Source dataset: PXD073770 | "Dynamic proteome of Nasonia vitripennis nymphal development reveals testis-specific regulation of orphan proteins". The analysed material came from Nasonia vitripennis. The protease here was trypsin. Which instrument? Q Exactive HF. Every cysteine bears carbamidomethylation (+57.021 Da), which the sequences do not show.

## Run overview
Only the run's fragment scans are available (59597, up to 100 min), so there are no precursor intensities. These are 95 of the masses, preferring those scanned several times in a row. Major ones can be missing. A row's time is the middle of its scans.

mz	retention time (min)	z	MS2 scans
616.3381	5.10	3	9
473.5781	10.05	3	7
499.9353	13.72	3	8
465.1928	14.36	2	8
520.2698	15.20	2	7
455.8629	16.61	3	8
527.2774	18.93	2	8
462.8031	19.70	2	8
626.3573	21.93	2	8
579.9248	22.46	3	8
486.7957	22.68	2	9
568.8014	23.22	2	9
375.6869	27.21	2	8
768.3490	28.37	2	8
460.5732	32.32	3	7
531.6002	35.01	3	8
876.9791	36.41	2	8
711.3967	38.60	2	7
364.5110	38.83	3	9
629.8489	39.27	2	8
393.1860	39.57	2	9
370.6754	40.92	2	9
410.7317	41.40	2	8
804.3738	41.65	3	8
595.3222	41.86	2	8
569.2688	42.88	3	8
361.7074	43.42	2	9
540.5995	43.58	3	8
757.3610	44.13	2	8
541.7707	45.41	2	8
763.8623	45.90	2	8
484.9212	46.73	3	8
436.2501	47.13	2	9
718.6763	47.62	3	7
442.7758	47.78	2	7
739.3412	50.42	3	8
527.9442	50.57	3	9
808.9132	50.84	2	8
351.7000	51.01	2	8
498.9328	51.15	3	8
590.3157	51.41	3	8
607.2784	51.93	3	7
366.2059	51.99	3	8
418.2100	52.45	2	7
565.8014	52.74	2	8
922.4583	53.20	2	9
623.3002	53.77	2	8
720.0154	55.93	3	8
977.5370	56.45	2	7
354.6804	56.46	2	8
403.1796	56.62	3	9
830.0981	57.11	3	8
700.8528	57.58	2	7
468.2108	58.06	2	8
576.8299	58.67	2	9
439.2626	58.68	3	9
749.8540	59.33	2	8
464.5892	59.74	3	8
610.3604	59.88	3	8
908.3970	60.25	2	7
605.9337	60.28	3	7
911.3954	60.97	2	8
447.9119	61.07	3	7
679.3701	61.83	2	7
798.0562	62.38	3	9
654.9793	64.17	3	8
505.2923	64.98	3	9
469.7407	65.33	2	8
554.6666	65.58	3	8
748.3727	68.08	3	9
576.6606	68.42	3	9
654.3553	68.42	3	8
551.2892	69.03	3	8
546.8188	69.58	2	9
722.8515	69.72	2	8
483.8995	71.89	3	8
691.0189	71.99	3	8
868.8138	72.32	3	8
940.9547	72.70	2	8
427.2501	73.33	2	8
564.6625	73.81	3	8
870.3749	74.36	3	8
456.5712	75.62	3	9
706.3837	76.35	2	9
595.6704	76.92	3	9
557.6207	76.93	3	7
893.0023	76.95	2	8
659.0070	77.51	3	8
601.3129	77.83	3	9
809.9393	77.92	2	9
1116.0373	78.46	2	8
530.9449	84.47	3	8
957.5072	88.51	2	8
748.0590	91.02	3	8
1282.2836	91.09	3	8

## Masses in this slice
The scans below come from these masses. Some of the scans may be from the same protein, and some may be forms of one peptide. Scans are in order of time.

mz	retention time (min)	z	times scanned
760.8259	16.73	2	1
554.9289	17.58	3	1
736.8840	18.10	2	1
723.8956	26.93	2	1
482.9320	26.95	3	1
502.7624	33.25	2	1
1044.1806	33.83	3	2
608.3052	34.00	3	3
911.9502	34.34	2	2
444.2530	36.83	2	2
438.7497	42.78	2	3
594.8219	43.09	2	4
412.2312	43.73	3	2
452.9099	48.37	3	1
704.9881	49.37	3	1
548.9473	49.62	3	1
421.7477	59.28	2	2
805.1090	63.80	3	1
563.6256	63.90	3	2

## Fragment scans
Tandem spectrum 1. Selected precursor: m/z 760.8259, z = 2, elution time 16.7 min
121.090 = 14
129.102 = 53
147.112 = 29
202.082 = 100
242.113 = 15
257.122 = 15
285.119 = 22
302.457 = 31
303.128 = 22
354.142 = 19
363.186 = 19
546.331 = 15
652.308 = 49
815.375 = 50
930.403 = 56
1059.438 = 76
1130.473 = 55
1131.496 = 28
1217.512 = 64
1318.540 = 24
Top hit: SNTSAEDYSTTSEK with an M+1 precursor
Certainty: firm
Other candidates: n/a
Assigned peaks: 129.10 = y1-H2O, 147.11 = y1, 202.08 = b2, 285.12 = b3-H2O, 303.13 = b3, 363.19 = y3, 652.31 = y6, 815.38 = y7, 930.40 = y8, 1059.44 = y9, 1130.47 = y10, 1217.51 = y11, 1318.54 = y12

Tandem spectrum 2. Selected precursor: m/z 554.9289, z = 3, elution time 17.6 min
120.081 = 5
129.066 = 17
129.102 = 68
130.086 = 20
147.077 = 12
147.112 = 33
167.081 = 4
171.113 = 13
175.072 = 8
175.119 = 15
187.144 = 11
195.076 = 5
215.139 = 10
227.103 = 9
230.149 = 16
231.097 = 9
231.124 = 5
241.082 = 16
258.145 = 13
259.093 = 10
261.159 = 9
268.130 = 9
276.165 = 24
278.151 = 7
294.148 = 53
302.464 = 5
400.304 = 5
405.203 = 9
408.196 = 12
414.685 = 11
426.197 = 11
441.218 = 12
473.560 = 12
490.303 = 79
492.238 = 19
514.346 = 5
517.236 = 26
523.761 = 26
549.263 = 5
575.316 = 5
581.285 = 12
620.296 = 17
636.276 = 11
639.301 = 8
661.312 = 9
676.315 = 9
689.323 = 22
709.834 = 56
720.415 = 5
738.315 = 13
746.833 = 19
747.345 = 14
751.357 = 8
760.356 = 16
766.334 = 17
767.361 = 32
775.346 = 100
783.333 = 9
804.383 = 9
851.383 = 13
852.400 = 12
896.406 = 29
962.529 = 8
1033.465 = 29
Top hit: IGDTDKHEFQSETR
Certainty: firm
Other candidates: n/a
Assigned peaks: 120.08 = imm(F), 171.11 = b2, 175.12 = y1, 258.15 = a3, 268.13 = b3-H2O, 276.17 = y2, 405.20 = y3, 492.24 = y4, 517.24 = y8^2, 581.29 = y9^2, 620.30 = y5, 689.32 = y11^2, 738.32 = y12-NH3^2, 746.83 = y12^2, 766.33 = y13-H2O^2, 767.36 = b7, 775.35 = y13^2, 896.41 = b8, 1033.47 = y8

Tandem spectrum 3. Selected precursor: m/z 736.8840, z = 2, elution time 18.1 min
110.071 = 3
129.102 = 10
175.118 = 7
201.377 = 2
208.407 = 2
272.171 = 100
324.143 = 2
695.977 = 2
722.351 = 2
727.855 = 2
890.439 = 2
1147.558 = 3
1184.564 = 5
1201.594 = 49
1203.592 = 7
Top hit: KPGNPNNPAPVDPR
Certainty: good
Other candidates: n/a
Assigned peaks: 175.12 = y1, 272.17 = y2, 722.35 = b7, 890.44 = b9, 1184.56 = b12-NH3, 1201.59 = b12

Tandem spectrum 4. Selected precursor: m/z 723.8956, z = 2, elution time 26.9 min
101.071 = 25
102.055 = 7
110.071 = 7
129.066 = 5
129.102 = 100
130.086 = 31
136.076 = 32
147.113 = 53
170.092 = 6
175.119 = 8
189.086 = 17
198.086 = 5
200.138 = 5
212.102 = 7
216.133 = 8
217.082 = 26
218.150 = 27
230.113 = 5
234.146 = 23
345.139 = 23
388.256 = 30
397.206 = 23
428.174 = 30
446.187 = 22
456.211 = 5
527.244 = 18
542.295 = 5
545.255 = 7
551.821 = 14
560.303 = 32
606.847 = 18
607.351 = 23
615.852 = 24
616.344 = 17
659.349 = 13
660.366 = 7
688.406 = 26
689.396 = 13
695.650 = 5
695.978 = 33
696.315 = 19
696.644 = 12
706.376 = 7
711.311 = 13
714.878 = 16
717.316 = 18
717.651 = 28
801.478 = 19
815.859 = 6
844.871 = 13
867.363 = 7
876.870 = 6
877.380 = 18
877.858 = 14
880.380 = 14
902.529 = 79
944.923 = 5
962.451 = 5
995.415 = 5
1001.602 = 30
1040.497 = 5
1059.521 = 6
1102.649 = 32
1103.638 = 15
Top hit: SEQTVTIKGDGIAK
Certainty: firm
Other candidates: n/a
Assigned peaks: 101.07 = imm(Q), 102.06 = imm(E), 129.10 = y1-H2O, 130.09 = y1-NH3, 147.11 = y1, 189.09 = a2, 200.14 = y2-H2O, 212.10 = internal-QT-H2O, 217.08 = b2, 218.15 = y2, 230.11 = internal-QT, 345.14 = b3, 388.26 = y4, 428.17 = b4-H2O, 446.19 = b4, 527.24 = b5-H2O, 542.30 = y6-H2O, 545.26 = b5, 551.82 = y11^2, 560.30 = y6, 606.85 = y12-H2O^2, 607.35 = y12-NH3^2, 615.85 = y12^2, 688.41 = y7, 714.88 = precursor-H2O^2, 801.48 = y8, 902.53 = y9, 1001.60 = y10, 1059.52 = b10, 1102.65 = y11

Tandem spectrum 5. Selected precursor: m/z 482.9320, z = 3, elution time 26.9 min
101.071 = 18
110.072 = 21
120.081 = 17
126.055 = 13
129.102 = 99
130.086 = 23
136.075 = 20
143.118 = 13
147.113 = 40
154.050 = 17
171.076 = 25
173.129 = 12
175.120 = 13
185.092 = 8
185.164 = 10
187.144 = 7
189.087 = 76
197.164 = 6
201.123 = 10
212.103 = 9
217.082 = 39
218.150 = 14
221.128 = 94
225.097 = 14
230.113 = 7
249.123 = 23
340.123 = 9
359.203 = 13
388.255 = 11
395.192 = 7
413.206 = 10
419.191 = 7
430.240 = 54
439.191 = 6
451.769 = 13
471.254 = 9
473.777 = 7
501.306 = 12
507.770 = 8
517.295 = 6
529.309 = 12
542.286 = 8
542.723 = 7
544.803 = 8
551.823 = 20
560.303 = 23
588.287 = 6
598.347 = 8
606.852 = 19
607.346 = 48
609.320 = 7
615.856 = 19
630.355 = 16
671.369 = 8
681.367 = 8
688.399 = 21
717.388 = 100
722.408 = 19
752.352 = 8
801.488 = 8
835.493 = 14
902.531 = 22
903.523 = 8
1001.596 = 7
Same neutral mass as scan 4, at another charge and at about the same time. The peaks in common include scan 4's y4, y6, y7, y8, y9, y10, y11^2 and y12^2.
Top hit: SEQTVTIKGDGIAK
Certainty: firm
Other candidates: n/a
Assigned peaks: 101.07 = imm(Q), 129.10 = y1-H2O, 130.09 = y1-NH3, 147.11 = y1, 189.09 = a2, 201.12 = y2-NH3, 217.08 = b2, 218.15 = y2, 388.26 = y4, 451.77 = y9^2, 501.31 = y10^2, 551.82 = y11^2, 560.30 = y6, 606.85 = y12-H2O^2, 607.35 = y12-NH3^2, 615.86 = y12^2, 671.37 = y7-NH3, 688.40 = y7, 801.49 = y8, 902.53 = y9, 1001.60 = y10

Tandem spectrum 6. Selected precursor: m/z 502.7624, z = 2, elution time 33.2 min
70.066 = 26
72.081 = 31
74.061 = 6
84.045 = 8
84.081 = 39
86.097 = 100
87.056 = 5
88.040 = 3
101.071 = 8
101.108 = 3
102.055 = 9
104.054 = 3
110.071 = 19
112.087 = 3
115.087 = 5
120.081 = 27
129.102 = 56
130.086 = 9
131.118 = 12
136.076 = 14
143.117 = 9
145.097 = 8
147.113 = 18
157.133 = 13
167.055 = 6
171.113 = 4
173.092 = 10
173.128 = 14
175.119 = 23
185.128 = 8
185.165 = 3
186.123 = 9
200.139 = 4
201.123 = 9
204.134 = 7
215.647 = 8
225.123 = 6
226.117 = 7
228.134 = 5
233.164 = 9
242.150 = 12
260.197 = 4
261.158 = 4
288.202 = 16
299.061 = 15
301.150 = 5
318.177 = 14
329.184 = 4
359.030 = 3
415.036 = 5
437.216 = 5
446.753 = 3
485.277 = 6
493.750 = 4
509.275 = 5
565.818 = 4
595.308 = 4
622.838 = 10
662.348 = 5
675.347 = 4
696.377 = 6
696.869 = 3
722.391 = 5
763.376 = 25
Top hit: LQSLQMER
Certainty: fair
Other candidates: n/a
Assigned peaks: 84.05 = imm(E-H2O), 86.10 = imm(L/I), 101.07 = imm(Q), 102.06 = imm(E), 104.05 = imm(M), 112.09 = imm(R-NH3), 175.12 = y1, 225.12 = b2-NH3, 242.15 = b2, 329.18 = b3, 437.22 = y7-H2O^2, 493.75 = precursor-H2O^2, 763.38 = y6

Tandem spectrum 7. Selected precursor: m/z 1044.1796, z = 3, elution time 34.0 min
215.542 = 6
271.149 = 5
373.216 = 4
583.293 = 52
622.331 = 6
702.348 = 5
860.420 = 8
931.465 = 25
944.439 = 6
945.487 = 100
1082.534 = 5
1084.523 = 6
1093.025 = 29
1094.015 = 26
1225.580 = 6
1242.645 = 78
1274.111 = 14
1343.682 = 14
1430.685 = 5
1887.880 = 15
Top hit: NRPSQPPPAPPSNASSNSTPTIASANNTPTR with an M+1 precursor
Certainty: good
Other candidates: n/a
Assigned peaks: 271.15 = b2, 373.22 = y3, 583.29 = b5, 702.35 = y6, 860.42 = y8, 931.47 = y9, 944.44 = b19^2, 945.49 = b9, 1084.52 = y22-NH3^2, 1093.03 = y22^2, 1225.58 = y25^2, 1242.65 = y12, 1274.11 = y26^2, 1343.68 = y13, 1430.69 = y14, 1887.88 = b19

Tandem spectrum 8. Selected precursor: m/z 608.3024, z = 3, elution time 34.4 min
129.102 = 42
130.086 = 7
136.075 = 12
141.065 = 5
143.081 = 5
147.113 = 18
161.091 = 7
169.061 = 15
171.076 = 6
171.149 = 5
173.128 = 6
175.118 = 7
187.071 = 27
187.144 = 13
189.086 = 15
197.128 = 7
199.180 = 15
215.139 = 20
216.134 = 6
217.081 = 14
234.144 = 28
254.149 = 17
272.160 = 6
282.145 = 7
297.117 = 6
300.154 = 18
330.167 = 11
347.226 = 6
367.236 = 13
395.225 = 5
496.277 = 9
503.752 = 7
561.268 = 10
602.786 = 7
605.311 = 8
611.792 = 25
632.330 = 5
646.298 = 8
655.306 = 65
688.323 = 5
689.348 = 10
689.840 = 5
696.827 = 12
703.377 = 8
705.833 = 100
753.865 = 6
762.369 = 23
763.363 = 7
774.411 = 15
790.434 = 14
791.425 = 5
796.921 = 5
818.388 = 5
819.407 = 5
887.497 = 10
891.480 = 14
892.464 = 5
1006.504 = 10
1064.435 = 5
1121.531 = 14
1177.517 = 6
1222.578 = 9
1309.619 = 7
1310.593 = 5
Top hit: EGIITSTDDTGKEEISK
Certainty: firm
Other candidates: n/a
Assigned peaks: 129.10 = y1-H2O, 130.09 = y1-NH3, 147.11 = y1, 161.09 = internal-TS-CO, 169.06 = b2-H2O, 171.08 = internal-TS-H2O, 187.07 = b2, 187.14 = internal-IT-CO, 189.09 = internal-TS, 197.13 = internal-IT-H2O, 215.14 = internal-IT, 216.13 = y2-H2O, 217.08 = internal-TD, 234.14 = y2, 272.16 = a3, 282.15 = b3-H2O, 300.15 = b3, 330.17 = internal-EIS, 347.23 = y3, 395.23 = b4-H2O, 496.28 = b5-H2O, 503.75 = y9^2, 561.27 = y10^2, 602.79 = y11-H2O^2, 605.31 = y5, 611.79 = y11^2, 646.30 = y12-H2O^2, 655.31 = y12^2, 696.83 = y13-H2O^2, 705.83 = y13^2, 753.87 = y14-NH3^2, 762.37 = y14^2, 790.43 = y7, 891.48 = y8, 1006.50 = y9, 1121.53 = y10, 1222.58 = y11, 1309.62 = y12

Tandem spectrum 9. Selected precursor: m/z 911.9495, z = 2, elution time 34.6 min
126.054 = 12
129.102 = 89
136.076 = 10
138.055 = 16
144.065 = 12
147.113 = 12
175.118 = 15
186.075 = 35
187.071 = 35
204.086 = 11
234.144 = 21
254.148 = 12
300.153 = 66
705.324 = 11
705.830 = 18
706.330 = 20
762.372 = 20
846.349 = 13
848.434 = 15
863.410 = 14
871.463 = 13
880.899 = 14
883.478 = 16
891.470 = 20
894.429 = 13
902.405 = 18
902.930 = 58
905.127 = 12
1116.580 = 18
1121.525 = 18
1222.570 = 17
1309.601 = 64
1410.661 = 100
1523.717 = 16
Same neutral mass as scan 8, in a different charge state and at about the same time. Shared peaks include that scan's y1, y2, y8, y10, y11, y12, y13^2 and y14^2.
Top hit: EGIITSTDDTGKEEISK
Certainty: firm
Other candidates: n/a
Assigned peaks: 129.10 = y1-H2O, 147.11 = y1, 187.07 = b2, 234.14 = y2, 300.15 = b3, 705.83 = y13^2, 706.33 = y13^2 isotope, 762.37 = y14^2, 891.47 = y8, 902.93 = precursor-H2O^2, 1121.53 = y10, 1222.57 = y11, 1309.60 = y12, 1410.66 = y13, 1523.72 = y14

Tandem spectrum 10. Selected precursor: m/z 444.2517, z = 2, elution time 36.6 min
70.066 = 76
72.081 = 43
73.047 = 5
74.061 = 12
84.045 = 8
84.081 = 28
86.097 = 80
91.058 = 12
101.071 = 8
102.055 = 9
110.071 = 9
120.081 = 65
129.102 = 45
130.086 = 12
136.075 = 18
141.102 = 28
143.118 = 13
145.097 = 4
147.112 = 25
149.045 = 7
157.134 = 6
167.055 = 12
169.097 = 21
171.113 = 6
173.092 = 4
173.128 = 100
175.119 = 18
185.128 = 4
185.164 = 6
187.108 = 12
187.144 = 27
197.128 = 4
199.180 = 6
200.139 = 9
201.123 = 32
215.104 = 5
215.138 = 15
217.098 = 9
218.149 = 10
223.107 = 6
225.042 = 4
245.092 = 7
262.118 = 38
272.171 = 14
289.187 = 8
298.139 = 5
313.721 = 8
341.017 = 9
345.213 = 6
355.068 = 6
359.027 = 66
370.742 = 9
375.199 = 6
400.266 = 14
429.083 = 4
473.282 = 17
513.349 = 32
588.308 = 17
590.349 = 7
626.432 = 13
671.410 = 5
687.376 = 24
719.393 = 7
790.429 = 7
Top hit: SIVDGQLR
Certainty: firm
Other candidates: n/a
Assigned peaks: 72.08 = imm(V), 84.05 = imm(Q-NH3), 86.10 = imm(L/I), 101.07 = imm(Q), 173.13 = a2, 175.12 = y1, 201.12 = b2, 473.28 = y4, 588.31 = y5, 687.38 = y6
Likely also present: FNILKPR/2 at m/z 444.28, with 262.12 = b2, 272.17 = y2, 375.20 = b3, 400.27 = y3, 513.35 = y4, 626.43 = y5

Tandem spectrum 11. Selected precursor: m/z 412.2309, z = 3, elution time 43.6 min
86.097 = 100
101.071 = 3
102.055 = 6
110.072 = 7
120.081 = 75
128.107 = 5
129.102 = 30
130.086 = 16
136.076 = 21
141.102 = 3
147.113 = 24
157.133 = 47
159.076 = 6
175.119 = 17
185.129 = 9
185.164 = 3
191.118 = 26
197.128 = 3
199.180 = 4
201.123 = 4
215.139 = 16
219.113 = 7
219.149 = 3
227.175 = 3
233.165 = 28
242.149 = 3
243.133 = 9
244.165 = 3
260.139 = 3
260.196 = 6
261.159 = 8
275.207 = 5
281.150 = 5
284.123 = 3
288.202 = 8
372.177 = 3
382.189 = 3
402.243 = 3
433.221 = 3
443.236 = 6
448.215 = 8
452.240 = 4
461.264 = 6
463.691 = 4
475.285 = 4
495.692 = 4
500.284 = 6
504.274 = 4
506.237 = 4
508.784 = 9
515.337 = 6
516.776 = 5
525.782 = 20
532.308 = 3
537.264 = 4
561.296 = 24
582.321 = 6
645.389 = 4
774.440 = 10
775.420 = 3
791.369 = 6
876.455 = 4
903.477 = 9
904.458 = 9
Top hit: AFLEELQEKK
Certainty: good
Other candidates: n/a
Assigned peaks: 86.10 = imm(L/I), 101.07 = imm(Q), 102.06 = imm(E), 120.08 = imm(F), 129.10 = y1-H2O, 130.09 = y1-NH3, 147.11 = y1, 191.12 = a2, 215.14 = internal-LE-CO, 219.11 = b2, 233.17 = internal-FL-CO, 242.15 = internal-LQ, 243.13 = internal-LE, 261.16 = internal-FL, 275.21 = y2, 372.18 = internal-LEE, 452.24 = y7^2, 508.78 = y8^2, 532.31 = y4, 582.32 = y9^2, 645.39 = y5, 774.44 = y6, 903.48 = y7

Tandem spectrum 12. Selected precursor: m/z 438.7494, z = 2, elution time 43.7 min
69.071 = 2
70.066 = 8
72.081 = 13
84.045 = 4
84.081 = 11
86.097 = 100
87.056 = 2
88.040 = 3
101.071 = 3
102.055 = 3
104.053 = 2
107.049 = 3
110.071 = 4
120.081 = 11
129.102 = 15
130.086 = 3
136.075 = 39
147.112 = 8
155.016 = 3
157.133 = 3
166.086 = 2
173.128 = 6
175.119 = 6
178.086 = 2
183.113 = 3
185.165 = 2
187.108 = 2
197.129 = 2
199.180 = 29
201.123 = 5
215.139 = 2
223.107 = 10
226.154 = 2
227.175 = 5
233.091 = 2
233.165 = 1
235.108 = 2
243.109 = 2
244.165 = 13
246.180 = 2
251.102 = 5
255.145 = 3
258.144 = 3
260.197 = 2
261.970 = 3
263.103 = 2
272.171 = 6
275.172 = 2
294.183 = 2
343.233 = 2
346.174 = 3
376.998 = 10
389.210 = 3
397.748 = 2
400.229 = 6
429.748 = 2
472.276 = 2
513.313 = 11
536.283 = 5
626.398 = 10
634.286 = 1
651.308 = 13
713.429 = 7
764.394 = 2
Top hit: YSLLQPR
Certainty: firm
Other candidates: n/a
Assigned peaks: 70.07 = imm(P), 84.05 = imm(Q-NH3), 86.10 = imm(L/I), 101.07 = imm(Q), 136.08 = imm(Y), 173.13 = internal-SL-CO, 175.12 = y1, 183.11 = internal-SL-H2O, 199.18 = internal-LL-CO, 201.12 = internal-SL, 223.11 = a2, 227.18 = internal-LL, 233.09 = b2-H2O, 251.10 = b2, 255.15 = y2-NH3, 272.17 = y2, 346.17 = b3-H2O, 400.23 = y3, 429.75 = precursor-H2O^2, 513.31 = y4, 626.40 = y5, 713.43 = y6

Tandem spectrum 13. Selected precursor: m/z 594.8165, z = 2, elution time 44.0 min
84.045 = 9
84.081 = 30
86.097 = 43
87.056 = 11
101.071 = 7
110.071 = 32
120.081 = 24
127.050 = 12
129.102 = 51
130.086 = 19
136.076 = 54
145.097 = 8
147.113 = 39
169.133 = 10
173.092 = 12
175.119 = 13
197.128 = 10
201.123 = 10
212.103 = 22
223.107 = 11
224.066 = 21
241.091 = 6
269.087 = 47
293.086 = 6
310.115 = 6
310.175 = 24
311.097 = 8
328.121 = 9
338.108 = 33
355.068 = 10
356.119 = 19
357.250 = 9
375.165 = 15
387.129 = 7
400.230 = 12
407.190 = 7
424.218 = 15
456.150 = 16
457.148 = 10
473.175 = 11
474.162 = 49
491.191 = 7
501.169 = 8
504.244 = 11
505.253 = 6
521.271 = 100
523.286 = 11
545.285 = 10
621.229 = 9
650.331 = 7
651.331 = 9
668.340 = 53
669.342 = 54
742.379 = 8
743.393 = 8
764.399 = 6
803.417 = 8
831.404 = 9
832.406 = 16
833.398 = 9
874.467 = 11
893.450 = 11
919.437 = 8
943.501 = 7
Top hit: TAAAAVEAEISR
Certainty: fair
Other candidates: n/a
Assigned peaks: 84.05 = imm(E-H2O), 86.10 = imm(L/I), 145.10 = a2, 173.09 = b2, 175.12 = y1, 803.42 = y7, 874.47 = y8

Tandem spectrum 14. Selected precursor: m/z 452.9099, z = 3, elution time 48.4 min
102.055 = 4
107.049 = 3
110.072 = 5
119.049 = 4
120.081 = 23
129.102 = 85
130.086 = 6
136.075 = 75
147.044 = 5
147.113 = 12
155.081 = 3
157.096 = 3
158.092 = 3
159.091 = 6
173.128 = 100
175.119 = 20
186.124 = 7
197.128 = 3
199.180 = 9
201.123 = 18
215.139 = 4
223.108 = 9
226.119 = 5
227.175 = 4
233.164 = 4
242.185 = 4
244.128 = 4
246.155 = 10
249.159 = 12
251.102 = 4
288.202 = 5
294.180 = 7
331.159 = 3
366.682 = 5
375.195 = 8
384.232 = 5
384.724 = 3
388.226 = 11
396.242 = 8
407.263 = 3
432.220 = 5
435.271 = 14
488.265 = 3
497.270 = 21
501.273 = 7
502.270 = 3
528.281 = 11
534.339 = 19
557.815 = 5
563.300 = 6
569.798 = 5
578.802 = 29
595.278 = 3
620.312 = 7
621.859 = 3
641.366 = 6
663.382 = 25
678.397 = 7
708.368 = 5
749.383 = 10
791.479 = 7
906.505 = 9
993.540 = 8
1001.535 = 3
Top hit: SLYSDKEVFIR
Certainty: firm
Other candidates: n/a
Assigned peaks: 102.06 = imm(E), 120.08 = imm(F), 136.08 = imm(Y), 158.09 = y1-NH3, 173.13 = a2, 175.12 = y1, 201.12 = b2, 223.11 = internal-YS-CO, 244.13 = internal-DK, 251.10 = internal-YS, 288.20 = y2, 331.16 = internal-SDK, 396.24 = y6^2, 435.27 = y3, 488.27 = y8-H2O^2, 497.27 = y8^2, 534.34 = y4, 569.80 = y9-H2O^2, 578.80 = y9^2, 663.38 = y5, 791.48 = y6, 906.51 = y7, 993.54 = y8

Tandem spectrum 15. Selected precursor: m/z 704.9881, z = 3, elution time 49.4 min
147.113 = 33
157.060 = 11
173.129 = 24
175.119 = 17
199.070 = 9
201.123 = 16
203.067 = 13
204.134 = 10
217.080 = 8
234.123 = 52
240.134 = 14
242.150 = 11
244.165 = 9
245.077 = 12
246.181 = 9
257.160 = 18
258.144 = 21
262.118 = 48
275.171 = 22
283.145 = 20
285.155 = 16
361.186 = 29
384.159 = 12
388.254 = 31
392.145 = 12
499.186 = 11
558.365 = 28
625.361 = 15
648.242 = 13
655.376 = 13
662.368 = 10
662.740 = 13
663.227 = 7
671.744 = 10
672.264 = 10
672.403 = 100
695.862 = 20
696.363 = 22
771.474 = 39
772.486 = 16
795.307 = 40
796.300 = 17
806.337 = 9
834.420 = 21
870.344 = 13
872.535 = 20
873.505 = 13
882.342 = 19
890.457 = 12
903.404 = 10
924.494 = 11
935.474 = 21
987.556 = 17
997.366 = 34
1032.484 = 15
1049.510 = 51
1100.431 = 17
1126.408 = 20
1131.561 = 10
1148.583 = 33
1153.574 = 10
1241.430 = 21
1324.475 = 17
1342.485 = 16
Top hit: SDCREFSDEDTVNGIIQK
Certainty: firm
Other candidates: n/a
Assigned peaks: 147.11 = y1, 173.13 = internal-TV-CO, 199.07 = internal-DT-H2O, 201.12 = internal-TV, 203.07 = b2, 217.08 = internal-DT, 242.15 = internal-IQ, 245.08 = internal-DE, 257.16 = y2-H2O, 258.14 = y2-NH3, 275.17 = y2, 285.16 = internal-NGI, 388.25 = y3, 499.19 = b8^2, 558.37 = y5, 648.24 = b5, 655.38 = y6-NH3, 662.74 = b11-H2O^2, 663.23 = b11-NH3^2, 671.74 = b11^2, 672.40 = y6, 771.47 = y7, 795.31 = b6, 882.34 = b7, 987.56 = y9, 997.37 = b8, 1126.41 = b9, 1241.43 = b10, 1324.48 = b11-H2O, 1342.49 = b11

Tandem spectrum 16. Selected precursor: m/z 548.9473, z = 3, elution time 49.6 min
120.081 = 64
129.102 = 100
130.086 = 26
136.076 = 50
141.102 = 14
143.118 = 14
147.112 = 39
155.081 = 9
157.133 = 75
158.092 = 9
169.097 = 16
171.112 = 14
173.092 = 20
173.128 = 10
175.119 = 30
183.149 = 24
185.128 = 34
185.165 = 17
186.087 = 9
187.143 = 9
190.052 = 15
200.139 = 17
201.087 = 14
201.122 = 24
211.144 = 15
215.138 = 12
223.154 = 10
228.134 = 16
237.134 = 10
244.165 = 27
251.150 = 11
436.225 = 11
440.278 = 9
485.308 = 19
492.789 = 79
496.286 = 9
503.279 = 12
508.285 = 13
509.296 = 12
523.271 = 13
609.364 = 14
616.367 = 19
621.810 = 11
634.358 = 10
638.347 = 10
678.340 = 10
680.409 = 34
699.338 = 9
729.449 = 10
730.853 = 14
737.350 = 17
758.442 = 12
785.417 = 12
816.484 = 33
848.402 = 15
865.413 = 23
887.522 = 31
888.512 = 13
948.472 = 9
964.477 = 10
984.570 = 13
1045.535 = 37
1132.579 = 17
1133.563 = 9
Top hit: ALAEQSPYFESFKK
Certainty: firm
Other candidates: n/a
Assigned peaks: 120.08 = imm(F), 129.10 = y1-H2O, 130.09 = y1-NH3, 136.08 = imm(Y), 147.11 = y1, 157.13 = a2, 185.13 = b2, 523.27 = y8^2, 621.81 = y10-H2O^2, 638.35 = y5, 730.85 = y12^2, 785.42 = y6, 948.47 = y7, 1045.54 = y8, 1132.58 = y9

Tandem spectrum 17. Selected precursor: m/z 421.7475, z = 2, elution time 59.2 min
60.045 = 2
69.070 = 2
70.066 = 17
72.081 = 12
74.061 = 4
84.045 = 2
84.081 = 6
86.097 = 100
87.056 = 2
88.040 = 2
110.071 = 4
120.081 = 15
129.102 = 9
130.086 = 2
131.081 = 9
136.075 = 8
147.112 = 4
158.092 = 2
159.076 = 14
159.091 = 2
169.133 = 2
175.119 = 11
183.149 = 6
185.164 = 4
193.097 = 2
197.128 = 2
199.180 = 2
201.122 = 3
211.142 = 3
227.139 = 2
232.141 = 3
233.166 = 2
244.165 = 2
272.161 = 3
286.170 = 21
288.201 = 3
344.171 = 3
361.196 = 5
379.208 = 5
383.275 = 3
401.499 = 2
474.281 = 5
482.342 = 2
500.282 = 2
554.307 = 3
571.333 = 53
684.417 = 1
Top hit: SAIPLWR
Certainty: firm
Other candidates: n/a
Assigned peaks: 60.05 = a1, 70.07 = imm(P), 86.10 = imm(L/I), 131.08 = a2, 158.09 = y1-NH3, 159.08 = b2, 159.09 = imm(W), 175.12 = y1, 183.15 = internal-IP-CO, 211.14 = internal-IP, 244.17 = a3, 272.16 = b3, 286.17 = y4^2, 344.17 = y2-NH3, 361.20 = y2, 474.28 = y3, 554.31 = y4-NH3, 571.33 = y4, 684.42 = y5

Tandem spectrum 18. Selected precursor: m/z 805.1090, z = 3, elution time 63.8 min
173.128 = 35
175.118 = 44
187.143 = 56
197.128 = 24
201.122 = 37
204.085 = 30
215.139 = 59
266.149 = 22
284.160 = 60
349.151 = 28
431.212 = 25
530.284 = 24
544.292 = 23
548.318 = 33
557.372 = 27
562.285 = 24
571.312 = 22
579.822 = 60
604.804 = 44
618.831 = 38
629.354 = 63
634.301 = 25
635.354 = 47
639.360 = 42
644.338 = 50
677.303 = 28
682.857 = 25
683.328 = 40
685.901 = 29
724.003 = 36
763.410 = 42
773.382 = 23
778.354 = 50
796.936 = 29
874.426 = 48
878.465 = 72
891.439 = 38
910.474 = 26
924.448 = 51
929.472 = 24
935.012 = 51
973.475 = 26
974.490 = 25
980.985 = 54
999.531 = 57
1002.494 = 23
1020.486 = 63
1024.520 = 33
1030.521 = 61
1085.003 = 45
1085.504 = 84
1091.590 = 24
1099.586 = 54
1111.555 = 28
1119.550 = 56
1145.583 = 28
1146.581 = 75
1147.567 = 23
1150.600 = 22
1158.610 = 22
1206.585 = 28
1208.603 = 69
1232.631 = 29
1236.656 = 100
Top hit: ITSIEIYDLKPEGHSATPSILK with an M+1 precursor
Certainty: good
Other candidates: n/a
Assigned peaks: 187.14 = y3^2, 197.13 = b2-H2O, 215.14 = b2, 284.16 = b3-H2O, 431.21 = internal-TSIE, 544.29 = b5, 579.82 = b10-H2O^2, 618.83 = y12^2, 796.94 = y15^2, 878.47 = y16^2, 935.01 = y17^2, 999.53 = y18^2, 1099.59 = y20^2, 1236.66 = y12

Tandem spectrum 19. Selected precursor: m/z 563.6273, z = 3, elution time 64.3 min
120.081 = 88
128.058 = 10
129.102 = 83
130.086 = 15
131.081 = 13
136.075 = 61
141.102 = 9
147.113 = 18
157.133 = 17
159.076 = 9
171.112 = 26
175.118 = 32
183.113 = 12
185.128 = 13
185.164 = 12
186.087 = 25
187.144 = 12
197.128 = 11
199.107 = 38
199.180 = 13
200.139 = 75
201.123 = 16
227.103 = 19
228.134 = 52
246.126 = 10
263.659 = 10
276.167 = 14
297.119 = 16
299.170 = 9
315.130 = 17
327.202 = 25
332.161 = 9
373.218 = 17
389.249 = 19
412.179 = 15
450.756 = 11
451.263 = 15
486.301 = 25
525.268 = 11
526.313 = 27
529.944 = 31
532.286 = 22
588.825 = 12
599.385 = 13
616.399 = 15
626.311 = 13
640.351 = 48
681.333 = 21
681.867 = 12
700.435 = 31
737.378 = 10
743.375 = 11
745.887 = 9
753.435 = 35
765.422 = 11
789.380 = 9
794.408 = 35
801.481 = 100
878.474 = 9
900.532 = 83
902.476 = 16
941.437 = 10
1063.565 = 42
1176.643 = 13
Top hit: TPEGQIYFLNHLTR
Certainty: good
Other candidates: n/a
Assigned peaks: 120.08 = imm(F), 136.08 = imm(Y), 171.11 = a2, 175.12 = y1, 199.11 = b2, 263.66 = y4^2, 276.17 = y2, 297.12 = internal-EGQ-H2O, 299.17 = internal-GQI, 315.13 = internal-EGQ, 389.25 = y3, 412.18 = internal-PEGQ, 450.76 = y7^2, 525.27 = internal-PEGQI, 526.31 = y4, 529.94 = y13^3, 532.29 = y8^2, 588.83 = y9^2, 626.31 = b6, 640.35 = y5, 737.38 = y12-NH3^2, 745.89 = y12^2, 753.44 = y6, 789.38 = b7, 794.41 = y13^2, 1063.57 = y8, 1176.64 = y9

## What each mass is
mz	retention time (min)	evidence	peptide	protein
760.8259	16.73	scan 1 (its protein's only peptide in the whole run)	SNTSAEDYSTTSEK with an M+1 precursor	MPN domain-containing protein (A0A7M7J4M8) (rests on one peptide)
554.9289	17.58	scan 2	IGDTDKHEFQSETR	Heat shock protein 75 kDa, mitochondrial (A0A7M7Q761)
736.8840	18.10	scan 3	KPGNPNNPAPVDPR	Wiskott-Aldrich syndrome protein family member (A0A7M7H7X2)
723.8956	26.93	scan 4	SEQTVTIKGDGIAK	Uncharacterized protein (A0A7M7IVX4)
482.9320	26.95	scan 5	SEQTVTIKGDGIAK	Uncharacterized protein (A0A7M7IVX4)
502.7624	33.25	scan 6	LQSLQMER (uncertain)	WW domain-containing protein (A0A7M7T7H1), if the peptide is right
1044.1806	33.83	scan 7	NRPSQPPPAPPSNASSNSTPTIASANNTPTR with an M+1 precursor	Wiskott-Aldrich syndrome protein family member (A0A7M7H7X2)
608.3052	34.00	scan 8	EGIITSTDDTGKEEISK	Heat shock protein 75 kDa, mitochondrial (A0A7M7Q761)
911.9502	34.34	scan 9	EGIITSTDDTGKEEISK	Heat shock protein 75 kDa, mitochondrial (A0A7M7Q761)
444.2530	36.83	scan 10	SIVDGQLR	Wiskott-Aldrich syndrome protein family member (A0A7M7H7X2)
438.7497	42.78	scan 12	YSLLQPR	Heat shock protein 75 kDa, mitochondrial (A0A7M7Q761)
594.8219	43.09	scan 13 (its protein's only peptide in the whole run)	TAAAAVEAEISR (uncertain)	MPN domain-containing protein (A0A7M7J4M8), if the peptide is right (rests on one peptide)
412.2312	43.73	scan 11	AFLEELQEKK	Heat shock protein 75 kDa, mitochondrial (A0A7M7Q761)
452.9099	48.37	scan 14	SLYSDKEVFIR	Heat shock protein 75 kDa, mitochondrial (A0A7M7Q761)
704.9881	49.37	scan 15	SDCREFSDEDTVNGIIQK	Heat shock protein 75 kDa, mitochondrial (A0A7M7Q761)
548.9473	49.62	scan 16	ALAEQSPYFESFKK	Heat shock protein 75 kDa, mitochondrial (A0A7M7Q761)
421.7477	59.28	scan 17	SAIPLWR	Uncharacterized protein (A0A7M7IVX4)
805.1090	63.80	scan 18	ITSIEIYDLKPEGHSATPSILK with an M+1 precursor	Uncharacterized protein (A0A7M7IVX4)
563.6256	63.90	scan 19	TPEGQIYFLNHLTR	WW domain-containing protein (A0A7M7T7H1)

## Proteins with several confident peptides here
- Scans 2, 8, 9, 11, 12, 14, 15 and 16: 7 peptides of Heat shock protein 75 kDa, mitochondrial (A0A7M7Q761). These scans cover residues 80-93, 102-112, 185-194, 264-281, 455-471, 511-524 and 635-641 of its 714 residues.
- Scans 3, 7 and 10: 3 peptides of Wiskott-Aldrich syndrome protein family member (100123693, A0A7M7H7X2). These scans cover residues 337-367 and 516-537 of its 610 residues.
- Scans 4, 5, 17 and 18: 3 peptides of Uncharacterized protein (A0A7M7IVX4). These scans cover residues 50-92 of its 121 residues.